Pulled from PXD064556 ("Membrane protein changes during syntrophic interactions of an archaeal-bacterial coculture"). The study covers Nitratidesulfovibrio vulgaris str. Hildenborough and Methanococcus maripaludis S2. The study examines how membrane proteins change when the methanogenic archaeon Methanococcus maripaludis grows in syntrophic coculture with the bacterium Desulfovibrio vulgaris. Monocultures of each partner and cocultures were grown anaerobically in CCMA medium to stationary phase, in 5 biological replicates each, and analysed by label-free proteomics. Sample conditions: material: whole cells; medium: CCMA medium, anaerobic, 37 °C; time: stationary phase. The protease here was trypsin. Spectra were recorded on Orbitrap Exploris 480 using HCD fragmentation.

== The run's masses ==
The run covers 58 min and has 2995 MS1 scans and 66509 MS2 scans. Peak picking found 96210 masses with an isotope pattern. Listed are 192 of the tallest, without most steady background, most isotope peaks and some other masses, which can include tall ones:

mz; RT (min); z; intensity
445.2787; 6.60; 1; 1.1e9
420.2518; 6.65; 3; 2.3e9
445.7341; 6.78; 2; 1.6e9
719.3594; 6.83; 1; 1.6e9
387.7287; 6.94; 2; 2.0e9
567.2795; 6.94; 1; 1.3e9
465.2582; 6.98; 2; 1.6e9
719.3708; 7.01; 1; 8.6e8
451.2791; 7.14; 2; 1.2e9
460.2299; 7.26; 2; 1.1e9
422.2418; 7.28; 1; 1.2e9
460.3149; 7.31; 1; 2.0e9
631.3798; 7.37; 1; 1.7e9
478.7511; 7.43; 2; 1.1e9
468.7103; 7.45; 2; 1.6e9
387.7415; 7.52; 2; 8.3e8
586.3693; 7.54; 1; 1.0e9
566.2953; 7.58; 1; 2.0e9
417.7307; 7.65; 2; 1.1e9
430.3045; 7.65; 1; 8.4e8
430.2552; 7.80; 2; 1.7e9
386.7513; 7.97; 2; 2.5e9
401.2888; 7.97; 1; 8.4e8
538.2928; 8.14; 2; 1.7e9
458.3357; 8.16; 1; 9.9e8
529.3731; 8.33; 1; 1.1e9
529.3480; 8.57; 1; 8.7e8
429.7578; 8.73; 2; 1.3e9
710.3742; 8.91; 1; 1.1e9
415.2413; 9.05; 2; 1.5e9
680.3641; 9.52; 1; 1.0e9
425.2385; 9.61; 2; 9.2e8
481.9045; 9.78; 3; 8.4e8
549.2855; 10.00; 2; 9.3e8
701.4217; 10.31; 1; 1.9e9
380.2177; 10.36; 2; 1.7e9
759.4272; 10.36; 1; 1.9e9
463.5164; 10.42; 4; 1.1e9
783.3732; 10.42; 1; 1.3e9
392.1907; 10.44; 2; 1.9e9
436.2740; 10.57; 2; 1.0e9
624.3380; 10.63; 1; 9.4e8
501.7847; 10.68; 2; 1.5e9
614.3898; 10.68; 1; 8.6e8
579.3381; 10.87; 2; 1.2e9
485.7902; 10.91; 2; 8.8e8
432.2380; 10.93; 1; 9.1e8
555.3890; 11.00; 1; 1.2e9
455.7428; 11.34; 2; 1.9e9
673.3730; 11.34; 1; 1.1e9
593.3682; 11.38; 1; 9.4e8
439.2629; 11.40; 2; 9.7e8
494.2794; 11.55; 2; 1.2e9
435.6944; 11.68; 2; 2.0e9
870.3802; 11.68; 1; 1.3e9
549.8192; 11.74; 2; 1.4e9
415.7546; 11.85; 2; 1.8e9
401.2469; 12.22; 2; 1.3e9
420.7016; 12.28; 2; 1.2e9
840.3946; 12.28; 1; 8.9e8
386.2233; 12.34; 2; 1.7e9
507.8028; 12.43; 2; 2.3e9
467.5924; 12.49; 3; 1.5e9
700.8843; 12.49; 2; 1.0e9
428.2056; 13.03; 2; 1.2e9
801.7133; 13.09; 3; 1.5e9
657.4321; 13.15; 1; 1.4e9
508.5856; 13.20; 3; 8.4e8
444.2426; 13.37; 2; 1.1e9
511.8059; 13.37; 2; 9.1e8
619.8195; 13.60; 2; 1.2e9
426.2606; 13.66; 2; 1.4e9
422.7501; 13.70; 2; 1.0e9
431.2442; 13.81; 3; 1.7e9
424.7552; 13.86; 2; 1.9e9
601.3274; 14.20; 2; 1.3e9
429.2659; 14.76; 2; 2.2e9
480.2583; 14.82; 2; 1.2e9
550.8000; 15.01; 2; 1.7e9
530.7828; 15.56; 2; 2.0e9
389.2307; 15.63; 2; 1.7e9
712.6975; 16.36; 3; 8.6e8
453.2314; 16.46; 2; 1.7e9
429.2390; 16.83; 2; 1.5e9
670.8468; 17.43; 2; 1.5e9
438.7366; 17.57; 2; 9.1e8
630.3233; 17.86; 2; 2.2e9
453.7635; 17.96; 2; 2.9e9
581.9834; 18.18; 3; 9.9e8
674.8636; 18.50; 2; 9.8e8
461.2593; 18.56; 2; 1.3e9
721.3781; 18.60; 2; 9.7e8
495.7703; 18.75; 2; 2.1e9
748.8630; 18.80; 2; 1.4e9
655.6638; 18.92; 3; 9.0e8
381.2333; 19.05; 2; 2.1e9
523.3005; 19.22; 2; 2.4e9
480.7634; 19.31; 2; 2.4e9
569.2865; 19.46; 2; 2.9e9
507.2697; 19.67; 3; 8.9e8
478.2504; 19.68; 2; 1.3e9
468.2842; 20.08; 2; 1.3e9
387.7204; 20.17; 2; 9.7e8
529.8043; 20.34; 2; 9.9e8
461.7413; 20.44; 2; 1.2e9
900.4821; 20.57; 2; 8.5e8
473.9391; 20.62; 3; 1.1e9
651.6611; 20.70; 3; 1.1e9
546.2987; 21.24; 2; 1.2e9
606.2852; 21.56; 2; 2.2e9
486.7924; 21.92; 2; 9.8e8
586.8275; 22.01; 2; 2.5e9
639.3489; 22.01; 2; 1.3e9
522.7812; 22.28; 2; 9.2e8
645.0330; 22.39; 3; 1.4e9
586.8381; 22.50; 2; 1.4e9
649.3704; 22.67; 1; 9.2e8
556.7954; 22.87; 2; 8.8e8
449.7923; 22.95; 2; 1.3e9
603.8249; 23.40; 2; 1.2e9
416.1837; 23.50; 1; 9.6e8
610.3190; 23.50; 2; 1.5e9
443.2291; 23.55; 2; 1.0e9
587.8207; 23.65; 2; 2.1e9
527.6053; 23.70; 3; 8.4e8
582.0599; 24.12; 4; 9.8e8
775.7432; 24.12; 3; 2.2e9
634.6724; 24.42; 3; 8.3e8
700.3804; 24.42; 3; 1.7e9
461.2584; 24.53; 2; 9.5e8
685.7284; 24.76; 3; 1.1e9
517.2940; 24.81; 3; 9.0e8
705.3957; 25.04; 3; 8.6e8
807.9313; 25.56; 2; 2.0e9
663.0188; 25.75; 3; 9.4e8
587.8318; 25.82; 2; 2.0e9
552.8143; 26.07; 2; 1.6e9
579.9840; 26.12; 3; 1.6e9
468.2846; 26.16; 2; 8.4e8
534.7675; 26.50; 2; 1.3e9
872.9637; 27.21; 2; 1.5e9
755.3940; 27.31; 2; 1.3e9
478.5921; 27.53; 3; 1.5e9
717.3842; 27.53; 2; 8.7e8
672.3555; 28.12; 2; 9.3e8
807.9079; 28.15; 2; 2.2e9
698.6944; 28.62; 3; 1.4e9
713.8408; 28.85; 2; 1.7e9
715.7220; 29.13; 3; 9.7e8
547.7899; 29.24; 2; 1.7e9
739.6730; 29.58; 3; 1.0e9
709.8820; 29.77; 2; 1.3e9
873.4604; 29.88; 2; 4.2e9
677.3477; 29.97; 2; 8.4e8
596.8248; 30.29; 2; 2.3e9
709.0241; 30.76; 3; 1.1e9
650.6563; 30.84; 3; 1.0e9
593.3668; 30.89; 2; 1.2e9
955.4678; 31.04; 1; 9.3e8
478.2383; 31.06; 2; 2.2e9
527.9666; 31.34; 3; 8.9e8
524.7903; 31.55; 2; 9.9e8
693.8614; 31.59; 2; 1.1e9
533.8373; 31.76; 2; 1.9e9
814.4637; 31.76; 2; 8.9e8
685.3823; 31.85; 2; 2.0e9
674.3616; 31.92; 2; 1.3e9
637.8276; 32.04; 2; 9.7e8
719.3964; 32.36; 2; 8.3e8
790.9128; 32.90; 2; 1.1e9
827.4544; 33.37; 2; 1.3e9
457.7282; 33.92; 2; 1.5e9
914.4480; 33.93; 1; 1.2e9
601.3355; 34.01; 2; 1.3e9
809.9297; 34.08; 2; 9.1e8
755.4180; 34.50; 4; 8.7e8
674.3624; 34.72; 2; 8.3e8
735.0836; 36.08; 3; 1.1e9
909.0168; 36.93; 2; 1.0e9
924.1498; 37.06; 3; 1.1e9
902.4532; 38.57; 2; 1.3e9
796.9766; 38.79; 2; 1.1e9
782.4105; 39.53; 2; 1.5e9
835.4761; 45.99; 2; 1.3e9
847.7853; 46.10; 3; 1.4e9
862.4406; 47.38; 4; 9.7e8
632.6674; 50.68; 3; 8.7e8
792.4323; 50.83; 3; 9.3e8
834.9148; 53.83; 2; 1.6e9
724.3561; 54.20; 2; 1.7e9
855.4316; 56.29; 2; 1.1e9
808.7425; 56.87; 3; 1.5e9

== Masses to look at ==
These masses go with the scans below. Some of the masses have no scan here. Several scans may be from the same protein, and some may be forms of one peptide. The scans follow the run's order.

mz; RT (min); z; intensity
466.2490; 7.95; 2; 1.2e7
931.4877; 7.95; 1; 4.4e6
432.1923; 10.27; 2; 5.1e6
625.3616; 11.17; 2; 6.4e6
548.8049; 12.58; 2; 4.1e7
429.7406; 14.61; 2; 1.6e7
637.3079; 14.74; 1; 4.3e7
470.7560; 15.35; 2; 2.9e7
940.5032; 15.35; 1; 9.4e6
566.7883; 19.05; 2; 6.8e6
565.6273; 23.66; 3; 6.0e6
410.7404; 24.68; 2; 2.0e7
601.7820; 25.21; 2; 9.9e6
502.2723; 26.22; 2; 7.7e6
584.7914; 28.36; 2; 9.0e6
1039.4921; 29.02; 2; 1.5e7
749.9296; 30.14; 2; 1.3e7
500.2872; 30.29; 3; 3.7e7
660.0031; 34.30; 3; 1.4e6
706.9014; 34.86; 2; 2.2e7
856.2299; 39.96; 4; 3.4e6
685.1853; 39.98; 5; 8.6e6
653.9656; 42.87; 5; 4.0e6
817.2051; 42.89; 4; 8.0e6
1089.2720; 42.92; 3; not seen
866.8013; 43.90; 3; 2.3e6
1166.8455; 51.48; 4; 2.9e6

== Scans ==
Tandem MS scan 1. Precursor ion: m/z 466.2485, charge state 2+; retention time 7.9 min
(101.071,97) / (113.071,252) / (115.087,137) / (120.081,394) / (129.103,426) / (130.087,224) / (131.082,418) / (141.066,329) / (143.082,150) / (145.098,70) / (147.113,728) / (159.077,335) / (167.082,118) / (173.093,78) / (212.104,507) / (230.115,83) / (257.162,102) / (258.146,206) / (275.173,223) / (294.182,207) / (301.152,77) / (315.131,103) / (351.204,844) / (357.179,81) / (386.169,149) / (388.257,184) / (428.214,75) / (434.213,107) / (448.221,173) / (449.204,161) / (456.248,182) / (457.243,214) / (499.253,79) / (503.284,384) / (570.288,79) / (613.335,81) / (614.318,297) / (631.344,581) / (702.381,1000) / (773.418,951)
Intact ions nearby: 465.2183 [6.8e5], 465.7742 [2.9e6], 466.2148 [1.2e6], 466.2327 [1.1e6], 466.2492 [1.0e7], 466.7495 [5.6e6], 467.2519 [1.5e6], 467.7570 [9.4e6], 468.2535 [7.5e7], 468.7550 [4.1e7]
Call: GTAAQDIQK
Confidence: almost certain
Source protein: Outer-membrane lipoprotein carrier protein (DVU_1668, Q72BG8, Nitratidesulfovibrio vulgaris)
Ion assignments:
Q immonium	101.071
int AA-CO	115.087
y1-H2O	129.103
y1-NH3	130.087
a2	131.082
b2-H2O	141.066
int AA	143.082
int TA-CO	145.098
y1	147.113
b2	159.077
int TA	173.093
b3-H2O	212.104
b3	230.115
y2-H2O	257.162
y2-NH3	258.146
y2	275.173
b4	301.152
int AQD	315.131
int QDI	357.179
int AAQD	386.169
y3	388.257
int AQDI	428.214
precursor-H2O 2+	457.243
y4	503.284
y5-H2O	613.335
y5-NH3	614.318
y5	631.344
y6	702.381
y7	773.418

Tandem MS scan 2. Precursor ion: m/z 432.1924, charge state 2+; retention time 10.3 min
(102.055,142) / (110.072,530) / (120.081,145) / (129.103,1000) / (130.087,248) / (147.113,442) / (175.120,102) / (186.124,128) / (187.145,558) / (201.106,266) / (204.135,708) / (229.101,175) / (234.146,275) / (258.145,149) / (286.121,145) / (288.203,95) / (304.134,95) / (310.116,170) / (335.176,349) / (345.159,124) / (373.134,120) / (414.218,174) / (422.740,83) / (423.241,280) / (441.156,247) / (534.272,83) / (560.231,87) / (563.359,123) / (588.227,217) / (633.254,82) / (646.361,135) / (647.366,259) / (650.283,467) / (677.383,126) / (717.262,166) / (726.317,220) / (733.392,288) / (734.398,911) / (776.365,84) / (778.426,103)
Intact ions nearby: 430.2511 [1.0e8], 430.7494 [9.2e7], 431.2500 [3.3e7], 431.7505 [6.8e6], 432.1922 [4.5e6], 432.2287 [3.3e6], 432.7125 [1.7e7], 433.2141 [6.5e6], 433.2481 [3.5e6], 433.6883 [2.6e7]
Call: HGDMFEK
Confidence: almost certain
Source protein: Conserved domain protein (DVU_0021, Q72G40, Nitratidesulfovibrio vulgaris)
Ion assignments:
E immonium	102.055
H immonium	110.072
F immonium	120.081
y1-H2O	129.103
y1-NH3	130.087
y1	147.113
y2-H2O	258.145
b3	310.116
b4	441.156
a5	560.231
b5	588.227
y6	726.317

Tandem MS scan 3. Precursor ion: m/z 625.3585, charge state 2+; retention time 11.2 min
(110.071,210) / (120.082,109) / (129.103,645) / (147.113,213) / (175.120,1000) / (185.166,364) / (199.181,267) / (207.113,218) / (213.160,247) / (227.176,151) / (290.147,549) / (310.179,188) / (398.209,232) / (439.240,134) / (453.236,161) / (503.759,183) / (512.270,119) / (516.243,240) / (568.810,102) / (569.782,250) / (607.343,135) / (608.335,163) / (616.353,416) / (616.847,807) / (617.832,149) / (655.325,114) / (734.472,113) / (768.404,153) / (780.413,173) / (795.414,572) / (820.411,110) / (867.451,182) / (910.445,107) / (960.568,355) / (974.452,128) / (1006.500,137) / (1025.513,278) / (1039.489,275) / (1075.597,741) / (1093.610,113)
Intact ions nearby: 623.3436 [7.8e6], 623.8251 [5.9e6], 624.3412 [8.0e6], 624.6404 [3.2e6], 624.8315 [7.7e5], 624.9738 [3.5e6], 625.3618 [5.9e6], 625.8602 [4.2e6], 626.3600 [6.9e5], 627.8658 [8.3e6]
Call: LLTHIRPEDR
Confidence: almost certain
Source protein: Conserved domain protein (DVU_0021, Q72G40, Nitratidesulfovibrio vulgaris)
Ion assignments:
H immonium	110.071
y1	175.120
a2	199.181
b2	227.176
y2	290.147
y7-NH3 2+	453.236
y8-NH3 2+	503.759
y8 2+	512.270
y4	516.243
y9 2+	568.810
precursor-H2O 2+	616.353
precursor-NH3 2+	616.847
y5-NH3	655.325
b6	734.472
y6-NH3	768.404
b8	960.568
y8-NH3	1006.500
b9	1075.597

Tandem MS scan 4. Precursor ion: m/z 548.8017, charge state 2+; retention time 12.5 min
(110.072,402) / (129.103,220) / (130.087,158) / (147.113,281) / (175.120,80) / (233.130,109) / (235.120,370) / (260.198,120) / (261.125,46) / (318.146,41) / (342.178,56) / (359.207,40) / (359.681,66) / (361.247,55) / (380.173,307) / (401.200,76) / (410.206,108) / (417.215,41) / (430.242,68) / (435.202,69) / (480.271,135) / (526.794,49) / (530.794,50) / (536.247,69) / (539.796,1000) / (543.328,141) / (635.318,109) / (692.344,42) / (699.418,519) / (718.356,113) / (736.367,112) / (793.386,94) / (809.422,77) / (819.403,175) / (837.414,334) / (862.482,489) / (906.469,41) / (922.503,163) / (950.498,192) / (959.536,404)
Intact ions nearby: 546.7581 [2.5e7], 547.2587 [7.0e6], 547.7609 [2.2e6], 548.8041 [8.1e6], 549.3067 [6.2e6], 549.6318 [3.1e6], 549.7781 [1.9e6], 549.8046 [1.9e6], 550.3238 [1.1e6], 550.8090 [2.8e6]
Call: RYDTVTTLK
Confidence: highly likely
Source protein: Outer-membrane lipoprotein carrier protein (DVU_1668, Q72BG8, Nitratidesulfovibrio vulgaris)
Ion assignments:
y1-H2O	129.103
y1-NH3	130.087
y1	147.113
y2	260.198
b6-H2O 2+	359.681
y3	361.247
b7-H2O 2+	410.206
b3	435.202
b4	536.247
precursor-H2O 2+	539.796
b5	635.318
b6-H2O	718.356
b6	736.367
a7	809.422
b7-H2O	819.403
b7	837.414
a8	922.503
b8	950.498

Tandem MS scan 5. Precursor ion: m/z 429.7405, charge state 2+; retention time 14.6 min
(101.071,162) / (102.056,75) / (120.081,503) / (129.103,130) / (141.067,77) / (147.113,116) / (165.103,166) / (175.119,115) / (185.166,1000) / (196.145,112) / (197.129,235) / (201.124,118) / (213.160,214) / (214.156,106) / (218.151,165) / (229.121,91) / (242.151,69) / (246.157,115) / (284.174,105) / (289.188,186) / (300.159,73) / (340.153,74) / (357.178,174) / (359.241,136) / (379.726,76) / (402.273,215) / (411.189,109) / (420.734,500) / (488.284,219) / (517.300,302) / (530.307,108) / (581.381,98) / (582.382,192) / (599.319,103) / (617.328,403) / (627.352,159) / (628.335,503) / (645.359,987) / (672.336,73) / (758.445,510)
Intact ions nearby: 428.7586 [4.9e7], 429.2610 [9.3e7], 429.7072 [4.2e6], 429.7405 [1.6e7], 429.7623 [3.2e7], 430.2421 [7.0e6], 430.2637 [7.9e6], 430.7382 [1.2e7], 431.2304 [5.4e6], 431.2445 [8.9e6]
Call: LQEELAR
Confidence: about even
Could also be: QLEELAR [less likely]
The evidence is split between these peptides.
Ion assignments (best match):
Q immonium	101.071
E immonium	102.056
y1	175.119
a2	214.156
b2	242.151
y2	246.157
y5-H2O 2+	300.159
y3	359.241
precursor-H2O 2+	420.734
y4	488.284
y5-H2O	599.319
y5	617.328
Looks chimeric with: VLQDLAAK, 2+, precursor 429.26. Ions: y1 147.113, b2 213.160, y2 218.151, y3 289.188, y4 402.273, y5 517.300, y6 645.359, y7 758.445

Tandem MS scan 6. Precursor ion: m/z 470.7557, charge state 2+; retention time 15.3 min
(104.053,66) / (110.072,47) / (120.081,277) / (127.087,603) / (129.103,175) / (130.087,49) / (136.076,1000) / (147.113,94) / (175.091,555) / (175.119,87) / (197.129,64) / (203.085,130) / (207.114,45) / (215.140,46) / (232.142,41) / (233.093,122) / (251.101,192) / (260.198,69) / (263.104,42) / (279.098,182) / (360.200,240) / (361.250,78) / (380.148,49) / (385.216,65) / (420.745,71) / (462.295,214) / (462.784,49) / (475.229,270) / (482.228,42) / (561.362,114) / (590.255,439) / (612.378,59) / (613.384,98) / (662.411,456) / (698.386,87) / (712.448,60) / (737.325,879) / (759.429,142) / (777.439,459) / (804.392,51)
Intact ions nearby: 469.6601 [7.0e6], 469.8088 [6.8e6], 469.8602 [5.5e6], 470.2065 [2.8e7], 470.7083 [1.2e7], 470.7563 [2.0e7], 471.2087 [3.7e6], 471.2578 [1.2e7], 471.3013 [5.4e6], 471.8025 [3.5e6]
Against scan 4, this peptide measures about 156.09 Da lighter. Recurring here: scan 4's y1, y2 and y3. Moved by the same mass: scan 4's b4 to 380.148 (b3 here).
Call: YDTVTTLK
Confidence: almost certain
Source protein: Outer-membrane lipoprotein carrier protein (DVU_1668, Q72BG8, Nitratidesulfovibrio vulgaris)
Ion assignments:
y1-H2O	129.103
y1-NH3	130.087
Y immonium	136.076
y1	147.113
a2	251.101
y2	260.198
b2	279.098
y3	361.250
b3	380.148
y4	462.295
y5	561.362
y6	662.411
y7-H2O	759.429
y7	777.439
Looks chimeric with: AMFDDQGR, 2+, precursor 470.21. Ions: y1 175.119, b2 203.085, y2 232.142, y3 360.200, y4 475.229, y5 590.255, y6 737.325

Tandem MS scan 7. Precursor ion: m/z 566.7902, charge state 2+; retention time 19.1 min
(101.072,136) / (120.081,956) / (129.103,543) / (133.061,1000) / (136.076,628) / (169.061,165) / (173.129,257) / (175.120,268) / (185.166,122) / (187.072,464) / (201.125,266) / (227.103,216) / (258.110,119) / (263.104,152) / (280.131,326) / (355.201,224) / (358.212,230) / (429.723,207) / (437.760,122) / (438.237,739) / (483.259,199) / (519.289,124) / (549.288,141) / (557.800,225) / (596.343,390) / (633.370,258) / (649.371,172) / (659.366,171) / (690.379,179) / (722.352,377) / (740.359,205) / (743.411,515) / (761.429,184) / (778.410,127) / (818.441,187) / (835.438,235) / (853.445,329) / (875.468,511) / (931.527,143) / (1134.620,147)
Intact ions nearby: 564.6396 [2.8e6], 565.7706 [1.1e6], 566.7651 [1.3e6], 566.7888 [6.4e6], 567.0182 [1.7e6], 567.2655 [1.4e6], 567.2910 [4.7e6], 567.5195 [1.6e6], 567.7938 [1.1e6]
Call: EGAPEKQLFN
Confidence: almost certain
Source protein: Outer-membrane lipoprotein carrier protein (DVU_1668, Q72BG8, Nitratidesulfovibrio vulgaris)
Ion assignments:
Q immonium	101.072
F immonium	120.081
y1	133.061
b2-H2O	169.061
b2	187.072
int PE	227.103
b3	258.110
y2-NH3	263.104
y2	280.131
int PEK	355.201
y7-NH3 2+	429.723
y7 2+	438.237
int PEKQ	483.259
int PEKQL	596.343
y5	649.371
b7-H2O	722.352
b7	740.359
int PEKQLF	743.411
y6	778.410
b8-H2O	835.438
b8	853.445
y7	875.468

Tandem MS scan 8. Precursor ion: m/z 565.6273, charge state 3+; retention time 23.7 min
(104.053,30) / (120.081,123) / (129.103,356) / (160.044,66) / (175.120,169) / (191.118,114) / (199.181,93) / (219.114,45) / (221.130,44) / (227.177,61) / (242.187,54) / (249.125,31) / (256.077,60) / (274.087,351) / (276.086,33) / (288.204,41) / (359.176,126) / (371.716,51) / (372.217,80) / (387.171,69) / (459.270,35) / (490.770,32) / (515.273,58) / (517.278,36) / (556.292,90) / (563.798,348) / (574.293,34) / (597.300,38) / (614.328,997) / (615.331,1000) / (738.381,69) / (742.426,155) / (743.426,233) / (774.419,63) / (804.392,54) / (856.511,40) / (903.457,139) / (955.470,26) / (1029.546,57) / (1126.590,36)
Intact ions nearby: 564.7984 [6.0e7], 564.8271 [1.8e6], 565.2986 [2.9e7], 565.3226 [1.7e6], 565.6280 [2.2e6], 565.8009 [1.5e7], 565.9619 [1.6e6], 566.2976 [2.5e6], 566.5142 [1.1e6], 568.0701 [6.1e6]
Call: AFTFTPPKGTEVQDR selected as M+1
Confidence: almost certain
Source protein: Outer-membrane lipoprotein carrier protein (DVU_1668, Q72BG8, Nitratidesulfovibrio vulgaris)
Ion assignments:
F immonium	120.081
y1	175.120
a2	191.118
b2	219.114
y9 2+	515.273
y4	517.278
y10 2+	563.798
y11 2+	614.328
y13 2+	738.381
y7	804.392
y9	1029.546
y10	1126.590

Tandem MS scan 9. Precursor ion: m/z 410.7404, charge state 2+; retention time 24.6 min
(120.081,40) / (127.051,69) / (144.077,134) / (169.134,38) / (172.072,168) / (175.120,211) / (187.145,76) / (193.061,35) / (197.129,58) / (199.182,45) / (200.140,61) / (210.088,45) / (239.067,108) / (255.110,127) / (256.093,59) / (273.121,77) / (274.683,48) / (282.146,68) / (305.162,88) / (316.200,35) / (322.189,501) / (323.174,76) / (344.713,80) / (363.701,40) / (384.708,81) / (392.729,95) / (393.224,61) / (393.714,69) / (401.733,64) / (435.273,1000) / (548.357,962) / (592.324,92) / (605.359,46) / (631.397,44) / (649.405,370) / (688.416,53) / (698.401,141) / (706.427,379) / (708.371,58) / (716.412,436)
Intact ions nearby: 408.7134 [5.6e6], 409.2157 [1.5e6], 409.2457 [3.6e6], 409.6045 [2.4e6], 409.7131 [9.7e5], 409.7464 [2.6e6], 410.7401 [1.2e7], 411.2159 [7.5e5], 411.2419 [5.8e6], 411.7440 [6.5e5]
Call: NGTLLFR
Confidence: almost certain
Source protein: Outer-membrane lipoprotein carrier protein (DVU_1668, Q72BG8, Nitratidesulfovibrio vulgaris)
Ion assignments:
F immonium	120.081
a2	144.077
b2	172.072
y1	175.120
b3-H2O	255.110
b3-NH3	256.093
b3	273.121
y4 2+	274.683
y2-NH3	305.162
y5-H2O 2+	316.200
y2	322.189
y6-H2O 2+	344.713
precursor-H2O 2+	401.733
y3	435.273
y4	548.357
y5-H2O	631.397
y5	649.405
y6-H2O	688.416
y6	706.427

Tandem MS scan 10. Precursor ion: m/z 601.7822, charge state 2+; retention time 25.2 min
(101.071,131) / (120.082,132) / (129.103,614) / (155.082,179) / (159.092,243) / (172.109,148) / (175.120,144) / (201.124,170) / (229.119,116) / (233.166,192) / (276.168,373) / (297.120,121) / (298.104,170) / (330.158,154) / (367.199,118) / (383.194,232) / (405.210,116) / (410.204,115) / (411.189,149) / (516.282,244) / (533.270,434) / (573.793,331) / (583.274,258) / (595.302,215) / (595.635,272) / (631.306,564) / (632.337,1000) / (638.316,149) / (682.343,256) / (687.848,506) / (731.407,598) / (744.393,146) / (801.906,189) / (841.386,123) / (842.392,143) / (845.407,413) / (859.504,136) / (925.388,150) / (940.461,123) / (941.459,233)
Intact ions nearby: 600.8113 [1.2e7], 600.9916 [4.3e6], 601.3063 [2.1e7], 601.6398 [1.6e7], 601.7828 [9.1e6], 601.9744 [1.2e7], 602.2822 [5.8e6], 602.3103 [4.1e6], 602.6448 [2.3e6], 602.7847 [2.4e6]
Call: GGGWYVSEYGK
Confidence: highly likely
Source protein: Putative regulatory protein FmdB zinc ribbon domain-containing protein (DVU_2941, Q727B4, Nitratidesulfovibrio vulgaris)
Ion assignments:
y1-H2O	129.103
W immonium	159.092
y3	367.199
y5	583.274
y6	682.343
y7	845.407
Looks chimeric with: QADLLDDGDKVVQETR, 3+, precursor 601.31. Ions: y1 175.120, y2 276.168, y3 405.210, y4 533.270, y5 632.337, y6 731.407, y7 859.504

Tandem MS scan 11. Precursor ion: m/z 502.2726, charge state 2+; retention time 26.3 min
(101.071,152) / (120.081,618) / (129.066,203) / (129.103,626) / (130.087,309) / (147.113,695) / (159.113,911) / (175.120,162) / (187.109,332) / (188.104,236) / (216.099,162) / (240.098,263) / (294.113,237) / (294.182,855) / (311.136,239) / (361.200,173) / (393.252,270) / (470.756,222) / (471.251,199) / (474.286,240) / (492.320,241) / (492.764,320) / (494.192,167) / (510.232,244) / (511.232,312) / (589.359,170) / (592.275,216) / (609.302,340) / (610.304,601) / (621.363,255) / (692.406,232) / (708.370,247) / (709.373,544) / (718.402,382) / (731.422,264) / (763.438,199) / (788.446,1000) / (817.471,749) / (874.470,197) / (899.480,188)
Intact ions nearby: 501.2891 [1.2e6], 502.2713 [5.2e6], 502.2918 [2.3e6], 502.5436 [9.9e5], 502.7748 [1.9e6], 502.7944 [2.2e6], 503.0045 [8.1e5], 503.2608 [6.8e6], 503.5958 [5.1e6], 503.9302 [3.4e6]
Call: NTGGSLWLR
Confidence: almost certain
Source protein: Conserved domain protein (DVU_0021, Q72G40, Nitratidesulfovibrio vulgaris)
Ion assignments:
y1	175.120
a2	188.104
b2	216.099
y3	474.286
y6	731.422
y7	788.446

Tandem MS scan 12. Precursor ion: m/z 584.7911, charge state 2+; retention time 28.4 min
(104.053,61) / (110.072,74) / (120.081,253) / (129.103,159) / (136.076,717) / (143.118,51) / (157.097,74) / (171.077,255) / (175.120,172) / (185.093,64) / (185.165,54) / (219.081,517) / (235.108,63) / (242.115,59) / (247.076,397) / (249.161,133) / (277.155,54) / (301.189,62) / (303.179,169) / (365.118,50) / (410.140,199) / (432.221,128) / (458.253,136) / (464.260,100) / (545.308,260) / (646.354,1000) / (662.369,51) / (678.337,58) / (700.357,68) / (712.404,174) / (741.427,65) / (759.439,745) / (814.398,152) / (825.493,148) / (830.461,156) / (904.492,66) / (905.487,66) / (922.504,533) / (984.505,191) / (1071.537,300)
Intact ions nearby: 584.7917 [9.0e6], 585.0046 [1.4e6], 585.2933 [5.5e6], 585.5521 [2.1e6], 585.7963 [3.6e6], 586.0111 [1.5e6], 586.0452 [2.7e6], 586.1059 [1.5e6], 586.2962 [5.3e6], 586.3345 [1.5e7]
Call: DMYLTLEQR
Confidence: almost certain
Source protein: Conserved domain protein (DVU_0021, Q72G40, Nitratidesulfovibrio vulgaris)
Ion assignments:
M immonium	104.053
Y immonium	136.076
y1	175.120
a2	219.081
b2	247.076
int YL-CO	249.161
int YL	277.155
y2	303.179
b3	410.140
y3	432.221
y4	545.308
y5	646.354
y6-H2O	741.427
y6	759.439
y7-H2O	904.492
y7	922.504

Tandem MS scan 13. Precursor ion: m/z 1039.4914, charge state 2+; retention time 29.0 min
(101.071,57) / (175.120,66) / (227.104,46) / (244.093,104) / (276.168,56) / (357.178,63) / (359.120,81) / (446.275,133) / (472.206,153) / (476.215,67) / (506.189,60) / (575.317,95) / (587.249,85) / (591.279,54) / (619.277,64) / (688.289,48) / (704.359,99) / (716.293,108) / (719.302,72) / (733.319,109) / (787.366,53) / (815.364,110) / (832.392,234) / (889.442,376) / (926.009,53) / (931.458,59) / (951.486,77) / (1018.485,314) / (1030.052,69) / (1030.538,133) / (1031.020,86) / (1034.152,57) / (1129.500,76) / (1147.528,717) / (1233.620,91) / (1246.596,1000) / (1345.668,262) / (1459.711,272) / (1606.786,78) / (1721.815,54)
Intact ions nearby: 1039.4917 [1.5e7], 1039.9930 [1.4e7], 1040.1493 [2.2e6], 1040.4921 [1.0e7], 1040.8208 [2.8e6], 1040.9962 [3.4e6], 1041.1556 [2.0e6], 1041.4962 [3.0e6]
Call: LDQDFNVVEEGQEEGLTR
Confidence: almost certain
Source protein: Outer-membrane lipoprotein carrier protein (DVU_1668, Q72BG8, Nitratidesulfovibrio vulgaris)
Ion assignments:
Q immonium	101.071
y1	175.120
int DQ	244.093
y2	276.168
b3	357.178
int DQD	359.120
y4	446.275
b4	472.206
int DFNV	476.215
int DQDF	506.189
y5	575.317
a5	591.279
b5	619.277
y6	704.359
b6-NH3	716.293
b6	733.319
b7-NH3	815.364
b7	832.392
y8	889.442
b8	931.458
y9	1018.485
y10	1147.528
y11	1246.596
y12	1345.668
y13	1459.711
y14	1606.786
y15	1721.815

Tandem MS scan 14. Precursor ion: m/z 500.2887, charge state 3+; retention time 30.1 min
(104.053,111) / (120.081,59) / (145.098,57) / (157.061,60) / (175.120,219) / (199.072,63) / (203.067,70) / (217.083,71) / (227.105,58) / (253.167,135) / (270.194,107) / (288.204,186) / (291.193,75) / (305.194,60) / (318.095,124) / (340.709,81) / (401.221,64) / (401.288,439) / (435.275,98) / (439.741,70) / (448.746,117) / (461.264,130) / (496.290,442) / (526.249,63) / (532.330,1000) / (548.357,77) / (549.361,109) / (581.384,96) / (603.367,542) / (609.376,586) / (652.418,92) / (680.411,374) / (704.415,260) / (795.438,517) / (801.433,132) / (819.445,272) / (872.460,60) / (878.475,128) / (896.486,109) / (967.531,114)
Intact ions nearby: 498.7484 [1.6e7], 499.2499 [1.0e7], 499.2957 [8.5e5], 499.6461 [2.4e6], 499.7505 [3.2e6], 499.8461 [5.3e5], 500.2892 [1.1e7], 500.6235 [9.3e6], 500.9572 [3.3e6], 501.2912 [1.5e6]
Call: LRPELADTAMLLR
Confidence: almost certain
Source protein: Conserved domain protein (DVU_0021, Q72G40, Nitratidesulfovibrio vulgaris)
Ion assignments:
M immonium	104.053
y1	175.120
int DT-H2O	199.072
int DT	217.083
int PE	227.105
b2-NH3	253.167
b2	270.194
y2	288.204
b5 2+	305.194
b6 2+	340.709
y7-H2O 2+	401.221
y3	401.288
b8-H2O 2+	439.741
b8 2+	448.746
b4	496.290
int PELAD	526.249
y4	532.330
y5	603.367
b5	609.376
a6	652.418
b6	680.411
y6	704.415
b7	795.438
y7-H2O	801.433
y7	819.445
y8-H2O	872.460
b8-H2O	878.475
b8	896.486
b9	967.531

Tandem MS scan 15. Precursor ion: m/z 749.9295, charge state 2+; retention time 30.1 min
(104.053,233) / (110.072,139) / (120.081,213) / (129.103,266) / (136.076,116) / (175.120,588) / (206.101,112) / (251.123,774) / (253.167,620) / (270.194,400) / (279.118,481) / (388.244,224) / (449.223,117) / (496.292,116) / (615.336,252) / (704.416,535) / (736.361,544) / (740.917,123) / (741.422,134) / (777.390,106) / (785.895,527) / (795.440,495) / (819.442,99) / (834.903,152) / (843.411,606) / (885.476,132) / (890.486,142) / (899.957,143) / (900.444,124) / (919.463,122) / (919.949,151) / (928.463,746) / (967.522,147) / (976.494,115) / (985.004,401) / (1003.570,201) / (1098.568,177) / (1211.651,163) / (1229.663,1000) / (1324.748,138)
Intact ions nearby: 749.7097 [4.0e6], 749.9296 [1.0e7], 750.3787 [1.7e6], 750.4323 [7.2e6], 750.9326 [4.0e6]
Same neutral mass as scan 14, at another charge and at about the same time. Recurring here: that scan's b2, b4, b7, b9, y1, y6 and y7.
Call: LRPELADTAMLLR
Confidence: almost certain
Source protein: Conserved domain protein (DVU_0021, Q72G40, Nitratidesulfovibrio vulgaris)
Ion assignments:
M immonium	104.053
y1	175.120
b2-NH3	253.167
b2	270.194
b4	496.292
y11 2+	615.336
y6	704.416
precursor-H2O 2+	740.917
precursor-NH3 2+	741.422
b7	795.440
y7	819.442
y8	890.486
b9	967.522
y9	1003.570
b10	1098.568
b11	1211.651
y11	1229.663
b12	1324.748

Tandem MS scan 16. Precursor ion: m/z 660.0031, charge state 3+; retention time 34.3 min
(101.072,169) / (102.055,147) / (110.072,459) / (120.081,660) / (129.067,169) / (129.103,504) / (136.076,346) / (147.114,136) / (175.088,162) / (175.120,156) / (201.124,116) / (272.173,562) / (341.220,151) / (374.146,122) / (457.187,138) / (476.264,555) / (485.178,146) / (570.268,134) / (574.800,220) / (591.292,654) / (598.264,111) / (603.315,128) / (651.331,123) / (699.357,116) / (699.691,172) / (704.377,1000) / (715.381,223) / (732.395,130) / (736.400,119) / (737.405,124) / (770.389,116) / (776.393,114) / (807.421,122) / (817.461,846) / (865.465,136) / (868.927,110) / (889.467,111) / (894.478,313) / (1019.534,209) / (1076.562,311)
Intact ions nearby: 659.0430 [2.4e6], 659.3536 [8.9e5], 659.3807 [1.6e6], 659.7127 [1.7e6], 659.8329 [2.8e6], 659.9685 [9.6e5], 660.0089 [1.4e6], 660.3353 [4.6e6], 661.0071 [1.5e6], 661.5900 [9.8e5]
Call: QLNRENFMRELETAAR
Confidence: about even
Source protein: Primase, putative (DVU_2188, Q72A09, Nitratidesulfovibrio vulgaris), if the peptide is right
Ion assignments:
a1	101.072
E immonium	102.055
F immonium	120.081
y1	175.120
y10-H2O 2+	603.315
y14 2+	868.927
y9	1076.562

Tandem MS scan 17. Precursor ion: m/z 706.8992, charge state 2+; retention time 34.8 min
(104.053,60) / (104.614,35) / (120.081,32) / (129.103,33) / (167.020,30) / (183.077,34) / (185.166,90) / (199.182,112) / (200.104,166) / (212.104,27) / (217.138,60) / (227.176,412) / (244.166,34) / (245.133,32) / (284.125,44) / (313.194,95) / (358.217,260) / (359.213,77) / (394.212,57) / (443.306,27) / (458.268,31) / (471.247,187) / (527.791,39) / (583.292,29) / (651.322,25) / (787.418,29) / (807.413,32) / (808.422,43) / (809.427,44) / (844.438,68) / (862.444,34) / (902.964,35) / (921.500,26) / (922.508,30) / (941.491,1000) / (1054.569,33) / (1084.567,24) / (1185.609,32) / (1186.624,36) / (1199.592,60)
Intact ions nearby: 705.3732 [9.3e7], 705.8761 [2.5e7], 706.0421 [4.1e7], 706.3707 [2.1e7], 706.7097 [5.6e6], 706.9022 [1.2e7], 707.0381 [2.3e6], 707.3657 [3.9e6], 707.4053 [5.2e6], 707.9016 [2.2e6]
Call: unassigned
A peptide near this m/z would explain some peaks: LLMIPGPTMVPSR, 2+, precursor 706.41. Ions: b2 227.176, b3 358.217, y4 458.268, y7 787.418, y8 844.438, y9 941.491, y10 1054.569, y11 1185.609

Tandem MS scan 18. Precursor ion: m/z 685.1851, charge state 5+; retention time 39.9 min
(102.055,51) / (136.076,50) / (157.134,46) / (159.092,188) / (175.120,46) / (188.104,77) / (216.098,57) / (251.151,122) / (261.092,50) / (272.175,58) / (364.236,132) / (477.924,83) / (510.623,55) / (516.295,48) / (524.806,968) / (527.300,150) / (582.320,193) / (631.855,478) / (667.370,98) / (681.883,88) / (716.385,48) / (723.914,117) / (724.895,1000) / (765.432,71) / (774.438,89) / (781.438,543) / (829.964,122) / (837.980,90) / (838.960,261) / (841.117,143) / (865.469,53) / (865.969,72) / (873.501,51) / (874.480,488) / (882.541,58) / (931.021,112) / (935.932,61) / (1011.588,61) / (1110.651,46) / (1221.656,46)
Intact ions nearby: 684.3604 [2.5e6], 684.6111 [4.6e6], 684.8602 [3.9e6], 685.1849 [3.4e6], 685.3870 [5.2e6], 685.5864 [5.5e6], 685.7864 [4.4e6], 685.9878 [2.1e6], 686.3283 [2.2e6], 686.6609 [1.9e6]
Call: LHLYPKEPVQQLTEAILWVDPQEHLIRR
Confidence: almost certain
Source protein: Outer-membrane lipoprotein carrier protein (DVU_1668, Q72BG8, Nitratidesulfovibrio vulgaris)
Ion assignments:
E immonium	102.055
Y immonium	136.076
W immonium	159.092
y1	175.120
b2	251.151
b3	364.236
y8-NH3 2+	516.295
y8 2+	524.806
b4	527.300
y9 2+	582.320
y10 2+	631.855
b11 2+	667.370
y11-NH3 2+	716.385
b12 2+	723.914
y11 2+	724.895
b13-H2O 2+	765.432
b13 2+	774.438
y12 2+	781.438
y13 2+	837.980
b14 2+	838.960
b15-H2O 2+	865.469
b15-NH3 2+	865.969
y14 2+	873.501
b15 2+	874.480
b16 2+	931.021

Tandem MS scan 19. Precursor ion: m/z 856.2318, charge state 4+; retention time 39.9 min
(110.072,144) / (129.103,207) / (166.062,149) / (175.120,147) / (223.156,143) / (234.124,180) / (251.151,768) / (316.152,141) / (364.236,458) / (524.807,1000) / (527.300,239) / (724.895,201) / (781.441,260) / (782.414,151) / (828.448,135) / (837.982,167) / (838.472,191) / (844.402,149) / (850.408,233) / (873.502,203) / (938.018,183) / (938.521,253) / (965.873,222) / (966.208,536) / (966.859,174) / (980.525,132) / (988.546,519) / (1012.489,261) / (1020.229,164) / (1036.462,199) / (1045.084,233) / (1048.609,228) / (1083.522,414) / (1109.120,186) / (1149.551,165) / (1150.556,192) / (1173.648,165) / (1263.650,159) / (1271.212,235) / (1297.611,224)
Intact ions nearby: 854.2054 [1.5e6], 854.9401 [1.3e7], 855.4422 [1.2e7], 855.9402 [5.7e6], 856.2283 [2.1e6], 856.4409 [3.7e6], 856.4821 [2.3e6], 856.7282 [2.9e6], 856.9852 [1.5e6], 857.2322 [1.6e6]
The same neutral mass as scan 18, in a different charge state and at about the same time. The peaks in common include scan 18's b3, b4, y1, y8 2+, y11 2+, y12 2+, y13 2+ and y14 2+.
Call: LHLYPKEPVQQLTEAILWVDPQEHLIRR
Confidence: almost certain
Source protein: Outer-membrane lipoprotein carrier protein (DVU_1668, Q72BG8, Nitratidesulfovibrio vulgaris)
Ion assignments:
H immonium	110.072
y1	175.120
a2	223.156
b2	251.151
b3	364.236
y8 2+	524.807
b4	527.300
y11 2+	724.895
y12 2+	781.441
y13 2+	837.982
y14 2+	873.502
y15 2+	938.018
y15 2+ iso1	938.521
y24 3+	965.873
y24 3+ iso1	966.208
y16 2+	988.546
y25 3+	1020.229
y17 2+	1045.084
y8	1048.609
y18 2+	1109.120
y21 2+	1271.212
Looks chimeric with: ISDVDVATEMTEFVR, 2+, precursor 856.41. Ions: b3 316.152, y8 1012.489, y9 1083.522, y11 1297.611

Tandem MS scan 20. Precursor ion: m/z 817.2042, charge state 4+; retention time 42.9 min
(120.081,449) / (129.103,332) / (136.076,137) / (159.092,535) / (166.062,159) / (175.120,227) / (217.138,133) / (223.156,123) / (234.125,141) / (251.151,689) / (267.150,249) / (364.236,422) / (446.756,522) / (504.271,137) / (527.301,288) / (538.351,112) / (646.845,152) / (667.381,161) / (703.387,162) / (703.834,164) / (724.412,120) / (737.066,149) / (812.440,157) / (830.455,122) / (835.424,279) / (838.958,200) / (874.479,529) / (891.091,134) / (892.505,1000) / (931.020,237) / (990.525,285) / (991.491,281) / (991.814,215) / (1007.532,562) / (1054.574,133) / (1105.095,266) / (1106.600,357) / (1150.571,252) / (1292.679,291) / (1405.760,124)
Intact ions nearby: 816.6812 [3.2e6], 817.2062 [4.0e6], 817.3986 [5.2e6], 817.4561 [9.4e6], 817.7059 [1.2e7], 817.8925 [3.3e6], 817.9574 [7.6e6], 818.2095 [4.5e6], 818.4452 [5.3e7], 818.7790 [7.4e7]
Compared with scan 18, this peptide measures about 156.10 Da lighter. Shared peaks include that scan's b2, b3, b4, b14 2+, b15 2+, b16 2+ and y1. Moved by the same mass, divided by the ion's charge: that scan's y8 2+ to 446.756 (y7 2+ here), y9 2+ to 504.271 (y8 2+ here), y11 2+ to 646.845 (y10 2+ here), y12 2+ to 703.387 (y11 2+ here).
Call: LHLYPKEPVQQLTEAILWVDPQEHLIR
Confidence: almost certain
Source protein: Outer-membrane lipoprotein carrier protein (DVU_1668, Q72BG8, Nitratidesulfovibrio vulgaris)
Ion assignments:
Y immonium	136.076
W immonium	159.092
y1	175.120
a2	223.156
b2	251.151
b3	364.236
y7 2+	446.756
y8 2+	504.271
b4	527.301
y4	538.351
y10 2+	646.845
int PVQQLT	667.381
y11 2+	703.387
b14 2+	838.958
b15 2+	874.479
y7	892.505
b16 2+	931.020
y8	1007.532
y9	1106.600
y10	1292.679
y11	1405.760

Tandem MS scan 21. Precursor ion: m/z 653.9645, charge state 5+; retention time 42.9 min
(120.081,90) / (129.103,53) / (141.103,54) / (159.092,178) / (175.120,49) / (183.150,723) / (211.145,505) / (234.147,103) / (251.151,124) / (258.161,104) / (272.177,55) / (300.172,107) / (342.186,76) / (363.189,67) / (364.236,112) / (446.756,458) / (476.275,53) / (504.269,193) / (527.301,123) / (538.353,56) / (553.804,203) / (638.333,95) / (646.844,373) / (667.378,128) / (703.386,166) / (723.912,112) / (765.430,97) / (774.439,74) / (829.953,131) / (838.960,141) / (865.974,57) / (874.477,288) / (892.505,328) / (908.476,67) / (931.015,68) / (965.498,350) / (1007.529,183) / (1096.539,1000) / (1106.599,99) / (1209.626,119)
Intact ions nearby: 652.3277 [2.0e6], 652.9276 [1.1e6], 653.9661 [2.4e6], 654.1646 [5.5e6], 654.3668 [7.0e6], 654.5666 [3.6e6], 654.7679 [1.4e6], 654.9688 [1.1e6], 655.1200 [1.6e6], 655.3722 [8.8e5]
The same neutral mass as scan 20, in a different charge state and at about the same time. The peaks in common include that scan's y4, y7, y7 2+, y8, y8 2+, y9, y10 2+ and y11 2+.
Call: LHLYPKEPVQQLTEAILWVDPQEHLIR
Confidence: almost certain
Source protein: Outer-membrane lipoprotein carrier protein (DVU_1668, Q72BG8, Nitratidesulfovibrio vulgaris)
Ion assignments:
W immonium	159.092
y1	175.120
b2	251.151
int LW-CO	272.177
int LW	300.172
b3	364.236
y7 2+	446.756
y8 2+	504.269
b4	527.301
y4	538.353
y9 2+	553.804
y10-NH3 2+	638.333
y10 2+	646.844
int PVQQLT	667.378
y11 2+	703.386
b12 2+	723.912
b13-H2O 2+	765.430
b13 2+	774.439
b14-H2O 2+	829.953
b14 2+	838.960
b15 2+	874.477
y7	892.505
b16 2+	931.015
y8	1007.529
y9	1106.599

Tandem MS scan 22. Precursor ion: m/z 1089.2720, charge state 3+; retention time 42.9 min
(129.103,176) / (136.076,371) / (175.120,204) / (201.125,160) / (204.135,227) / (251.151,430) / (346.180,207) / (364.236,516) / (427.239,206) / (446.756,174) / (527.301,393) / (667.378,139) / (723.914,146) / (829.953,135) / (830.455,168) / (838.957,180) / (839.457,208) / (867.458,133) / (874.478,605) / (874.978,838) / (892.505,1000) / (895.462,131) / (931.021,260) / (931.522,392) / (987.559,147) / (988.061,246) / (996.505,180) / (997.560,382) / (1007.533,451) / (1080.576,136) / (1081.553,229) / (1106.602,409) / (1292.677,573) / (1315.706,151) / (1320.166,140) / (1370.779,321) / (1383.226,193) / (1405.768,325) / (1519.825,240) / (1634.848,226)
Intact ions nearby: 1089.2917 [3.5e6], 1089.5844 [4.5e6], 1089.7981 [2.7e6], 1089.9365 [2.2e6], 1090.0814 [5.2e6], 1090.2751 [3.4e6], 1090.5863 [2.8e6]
The same neutral mass as scan 20, in a different charge state and at about the same time. The peaks in common include scan 20's b16 2+, y1, y7, y7 2+, y8, y9, y10 and y11.
Call: LHLYPKEPVQQLTEAILWVDPQEHLIR
Confidence: almost certain
Source protein: Outer-membrane lipoprotein carrier protein (DVU_1668, Q72BG8, Nitratidesulfovibrio vulgaris)
Ion assignments:
Y immonium	136.076
y1	175.120
b2	251.151
b3	364.236
y7 2+	446.756
b4	527.301
int PVQQLT	667.378
b12 2+	723.914
b14-H2O 2+	829.953
b14-H2O 2+ iso1	830.455
b14 2+	838.957
b14 2+ iso1	839.457
b15 2+	874.478
b15 2+ iso1	874.978
y7	892.505
b16 2+	931.021
b16 2+ iso1	931.522
b17 2+	987.559
b17 2+ iso1	988.061
y8	1007.533
y9	1106.602
y10	1292.677
y11	1405.768

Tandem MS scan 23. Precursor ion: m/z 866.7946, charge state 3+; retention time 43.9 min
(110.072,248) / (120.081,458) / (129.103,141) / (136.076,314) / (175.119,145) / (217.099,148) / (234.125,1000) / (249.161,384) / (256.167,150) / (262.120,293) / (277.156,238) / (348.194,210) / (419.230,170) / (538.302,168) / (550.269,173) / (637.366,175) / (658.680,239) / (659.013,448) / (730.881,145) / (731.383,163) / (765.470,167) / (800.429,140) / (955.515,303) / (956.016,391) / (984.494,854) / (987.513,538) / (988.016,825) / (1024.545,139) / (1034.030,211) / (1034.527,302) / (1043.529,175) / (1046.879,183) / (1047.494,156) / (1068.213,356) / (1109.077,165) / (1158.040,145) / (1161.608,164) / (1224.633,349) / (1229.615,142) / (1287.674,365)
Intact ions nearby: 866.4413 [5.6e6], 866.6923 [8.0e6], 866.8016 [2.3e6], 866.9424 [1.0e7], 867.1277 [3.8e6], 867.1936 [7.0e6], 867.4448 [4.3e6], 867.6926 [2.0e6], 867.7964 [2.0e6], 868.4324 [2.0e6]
Call: LYAALVPFYAAMPFKDQPTEGLR
Confidence: highly likely
Source protein: Conserved domain protein (DVU_0021, Q72G40, Nitratidesulfovibrio vulgaris)
Ion assignments:
F immonium	120.081
Y immonium	136.076
y1	175.119
a2	249.161
int AAL	256.167
b2	277.156
b3	348.194
b4	419.230
int PFYAA	550.269
y7	800.429
y17 2+	984.494
y18 2+	1034.030
y18 2+ iso1	1034.527
y21 2+	1161.608
y11	1287.674
Looks chimeric with: NFGSWLYHEILEPGVLM(ox)HVAESGDKVYTVR, 4+, precursor 866.43. Ions: b2 262.120, y4 538.302, y5 637.366, y6 765.470, y9 1024.545, y11 1224.633

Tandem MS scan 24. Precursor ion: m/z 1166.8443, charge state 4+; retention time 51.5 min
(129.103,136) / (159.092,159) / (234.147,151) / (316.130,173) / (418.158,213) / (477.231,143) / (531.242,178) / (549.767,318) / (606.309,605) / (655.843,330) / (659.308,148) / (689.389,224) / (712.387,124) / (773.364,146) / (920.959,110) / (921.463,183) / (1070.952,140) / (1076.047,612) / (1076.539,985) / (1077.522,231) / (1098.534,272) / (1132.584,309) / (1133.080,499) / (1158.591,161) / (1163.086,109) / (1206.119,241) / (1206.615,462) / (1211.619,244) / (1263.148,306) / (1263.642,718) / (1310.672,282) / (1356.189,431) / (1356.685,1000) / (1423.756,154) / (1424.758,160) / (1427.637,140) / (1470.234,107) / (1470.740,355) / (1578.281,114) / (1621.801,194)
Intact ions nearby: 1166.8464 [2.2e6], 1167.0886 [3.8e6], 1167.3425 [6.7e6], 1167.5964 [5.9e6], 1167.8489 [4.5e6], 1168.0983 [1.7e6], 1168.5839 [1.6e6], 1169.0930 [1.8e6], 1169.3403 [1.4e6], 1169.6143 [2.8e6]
Call: WETGGKNPEVLVISSQDIWNFLPDEELAYRYPLDLVQDSK
Confidence: highly likely
Source protein: Outer-membrane lipoprotein carrier protein (DVU_1668, Q72BG8, Nitratidesulfovibrio vulgaris)
Ion assignments:
y1-H2O	129.103
W immonium	159.092
y2	234.147
b2	316.130
int SSQD	418.158
y4	477.231
b10 2+	549.767
b11 2+	606.309
b12 2+	655.843
b6	659.308
y6	689.389
b13 2+	712.387
b7	773.364
b17 2+	920.959
b17 2+ iso1	921.463
y18 2+	1076.047
y18 2+ iso1	1076.539
b10	1098.534
y19 2+	1132.584
y19 2+ iso1	1133.080
y20 2+	1206.119
y20 2+ iso1	1206.615
b11	1211.619
y21 2+	1263.148
y21 2+ iso1	1263.642
b12	1310.672
y22 2+	1356.189
y22 2+ iso1	1356.685
b13	1423.756
b13 iso1	1424.758
y24 2+	1470.234
y24 2+ iso1	1470.740

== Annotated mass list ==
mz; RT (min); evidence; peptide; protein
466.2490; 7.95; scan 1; GTAAQDIQK; Outer-membrane lipoprotein carrier protein (Q72BG8)
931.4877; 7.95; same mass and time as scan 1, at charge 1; GTAAQDIQK; Outer-membrane lipoprotein carrier protein (Q72BG8)
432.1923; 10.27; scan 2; HGDMFEK; Conserved domain protein (Q72G40)
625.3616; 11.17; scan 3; LLTHIRPEDR; Conserved domain protein (Q72G40)
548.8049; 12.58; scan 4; RYDTVTTLK; Outer-membrane lipoprotein carrier protein (Q72BG8)
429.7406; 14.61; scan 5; LQEELAR (uncertain); -
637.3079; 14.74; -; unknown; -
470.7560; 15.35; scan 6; YDTVTTLK; Outer-membrane lipoprotein carrier protein (Q72BG8)
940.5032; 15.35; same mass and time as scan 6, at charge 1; YDTVTTLK; Outer-membrane lipoprotein carrier protein (Q72BG8)
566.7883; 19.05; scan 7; EGAPEKQLFN; Outer-membrane lipoprotein carrier protein (Q72BG8)
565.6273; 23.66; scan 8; AFTFTPPKGTEVQDR selected as M+1; Outer-membrane lipoprotein carrier protein (Q72BG8)
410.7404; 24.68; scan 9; NGTLLFR; Outer-membrane lipoprotein carrier protein (Q72BG8)
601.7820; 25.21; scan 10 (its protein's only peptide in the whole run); GGGWYVSEYGK; Putative regulatory protein FmdB zinc ribbon domain-containing protein (Q727B4) (rests on one peptide)
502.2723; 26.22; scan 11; NTGGSLWLR; Conserved domain protein (Q72G40)
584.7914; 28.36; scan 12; DMYLTLEQR; Conserved domain protein (Q72G40)
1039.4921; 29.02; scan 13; LDQDFNVVEEGQEEGLTR; Outer-membrane lipoprotein carrier protein (Q72BG8)
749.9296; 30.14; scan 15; LRPELADTAMLLR; Conserved domain protein (Q72G40)
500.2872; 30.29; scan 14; LRPELADTAMLLR; Conserved domain protein (Q72G40)
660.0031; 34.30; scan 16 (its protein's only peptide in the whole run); QLNRENFMRELETAAR (uncertain); Primase, putative (Q72A09), if the peptide is right (rests on one peptide)
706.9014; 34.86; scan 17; unknown; -
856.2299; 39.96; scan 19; LHLYPKEPVQQLTEAILWVDPQEHLIRR; Outer-membrane lipoprotein carrier protein (Q72BG8)
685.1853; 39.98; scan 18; LHLYPKEPVQQLTEAILWVDPQEHLIRR; Outer-membrane lipoprotein carrier protein (Q72BG8)
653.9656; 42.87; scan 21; LHLYPKEPVQQLTEAILWVDPQEHLIR; Outer-membrane lipoprotein carrier protein (Q72BG8)
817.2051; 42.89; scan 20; LHLYPKEPVQQLTEAILWVDPQEHLIR; Outer-membrane lipoprotein carrier protein (Q72BG8)
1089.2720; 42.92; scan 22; LHLYPKEPVQQLTEAILWVDPQEHLIR; Outer-membrane lipoprotein carrier protein (Q72BG8)
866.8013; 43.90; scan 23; LYAALVPFYAAMPFKDQPTEGLR; Conserved domain protein (Q72G40)
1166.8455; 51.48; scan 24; WETGGKNPEVLVISSQDIWNFLPDEELAYRYPLDLVQDSK; Outer-membrane lipoprotein carrier protein (Q72BG8)

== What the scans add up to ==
- Scans 1, 4, 6, 7, 8, 9, 13, 18, 19, 20, 21, 22 and 24: 10 peptides of Outer-membrane lipoprotein carrier protein (DVU_1668, Q72BG8, Nitratidesulfovibrio vulgaris). These scans cover residues 26-43, 62-68, 75-114, 126-171, 199-213 and 216-225 of its 225 residues.
- Scans 2, 3, 11, 12, 14, 15 and 23: 6 peptides of Conserved domain protein (DVU_0021, Q72G40, Nitratidesulfovibrio vulgaris). These scans cover residues 41-62, 119-141, 205-214, 323-329 and 337-345 of its 348 residues.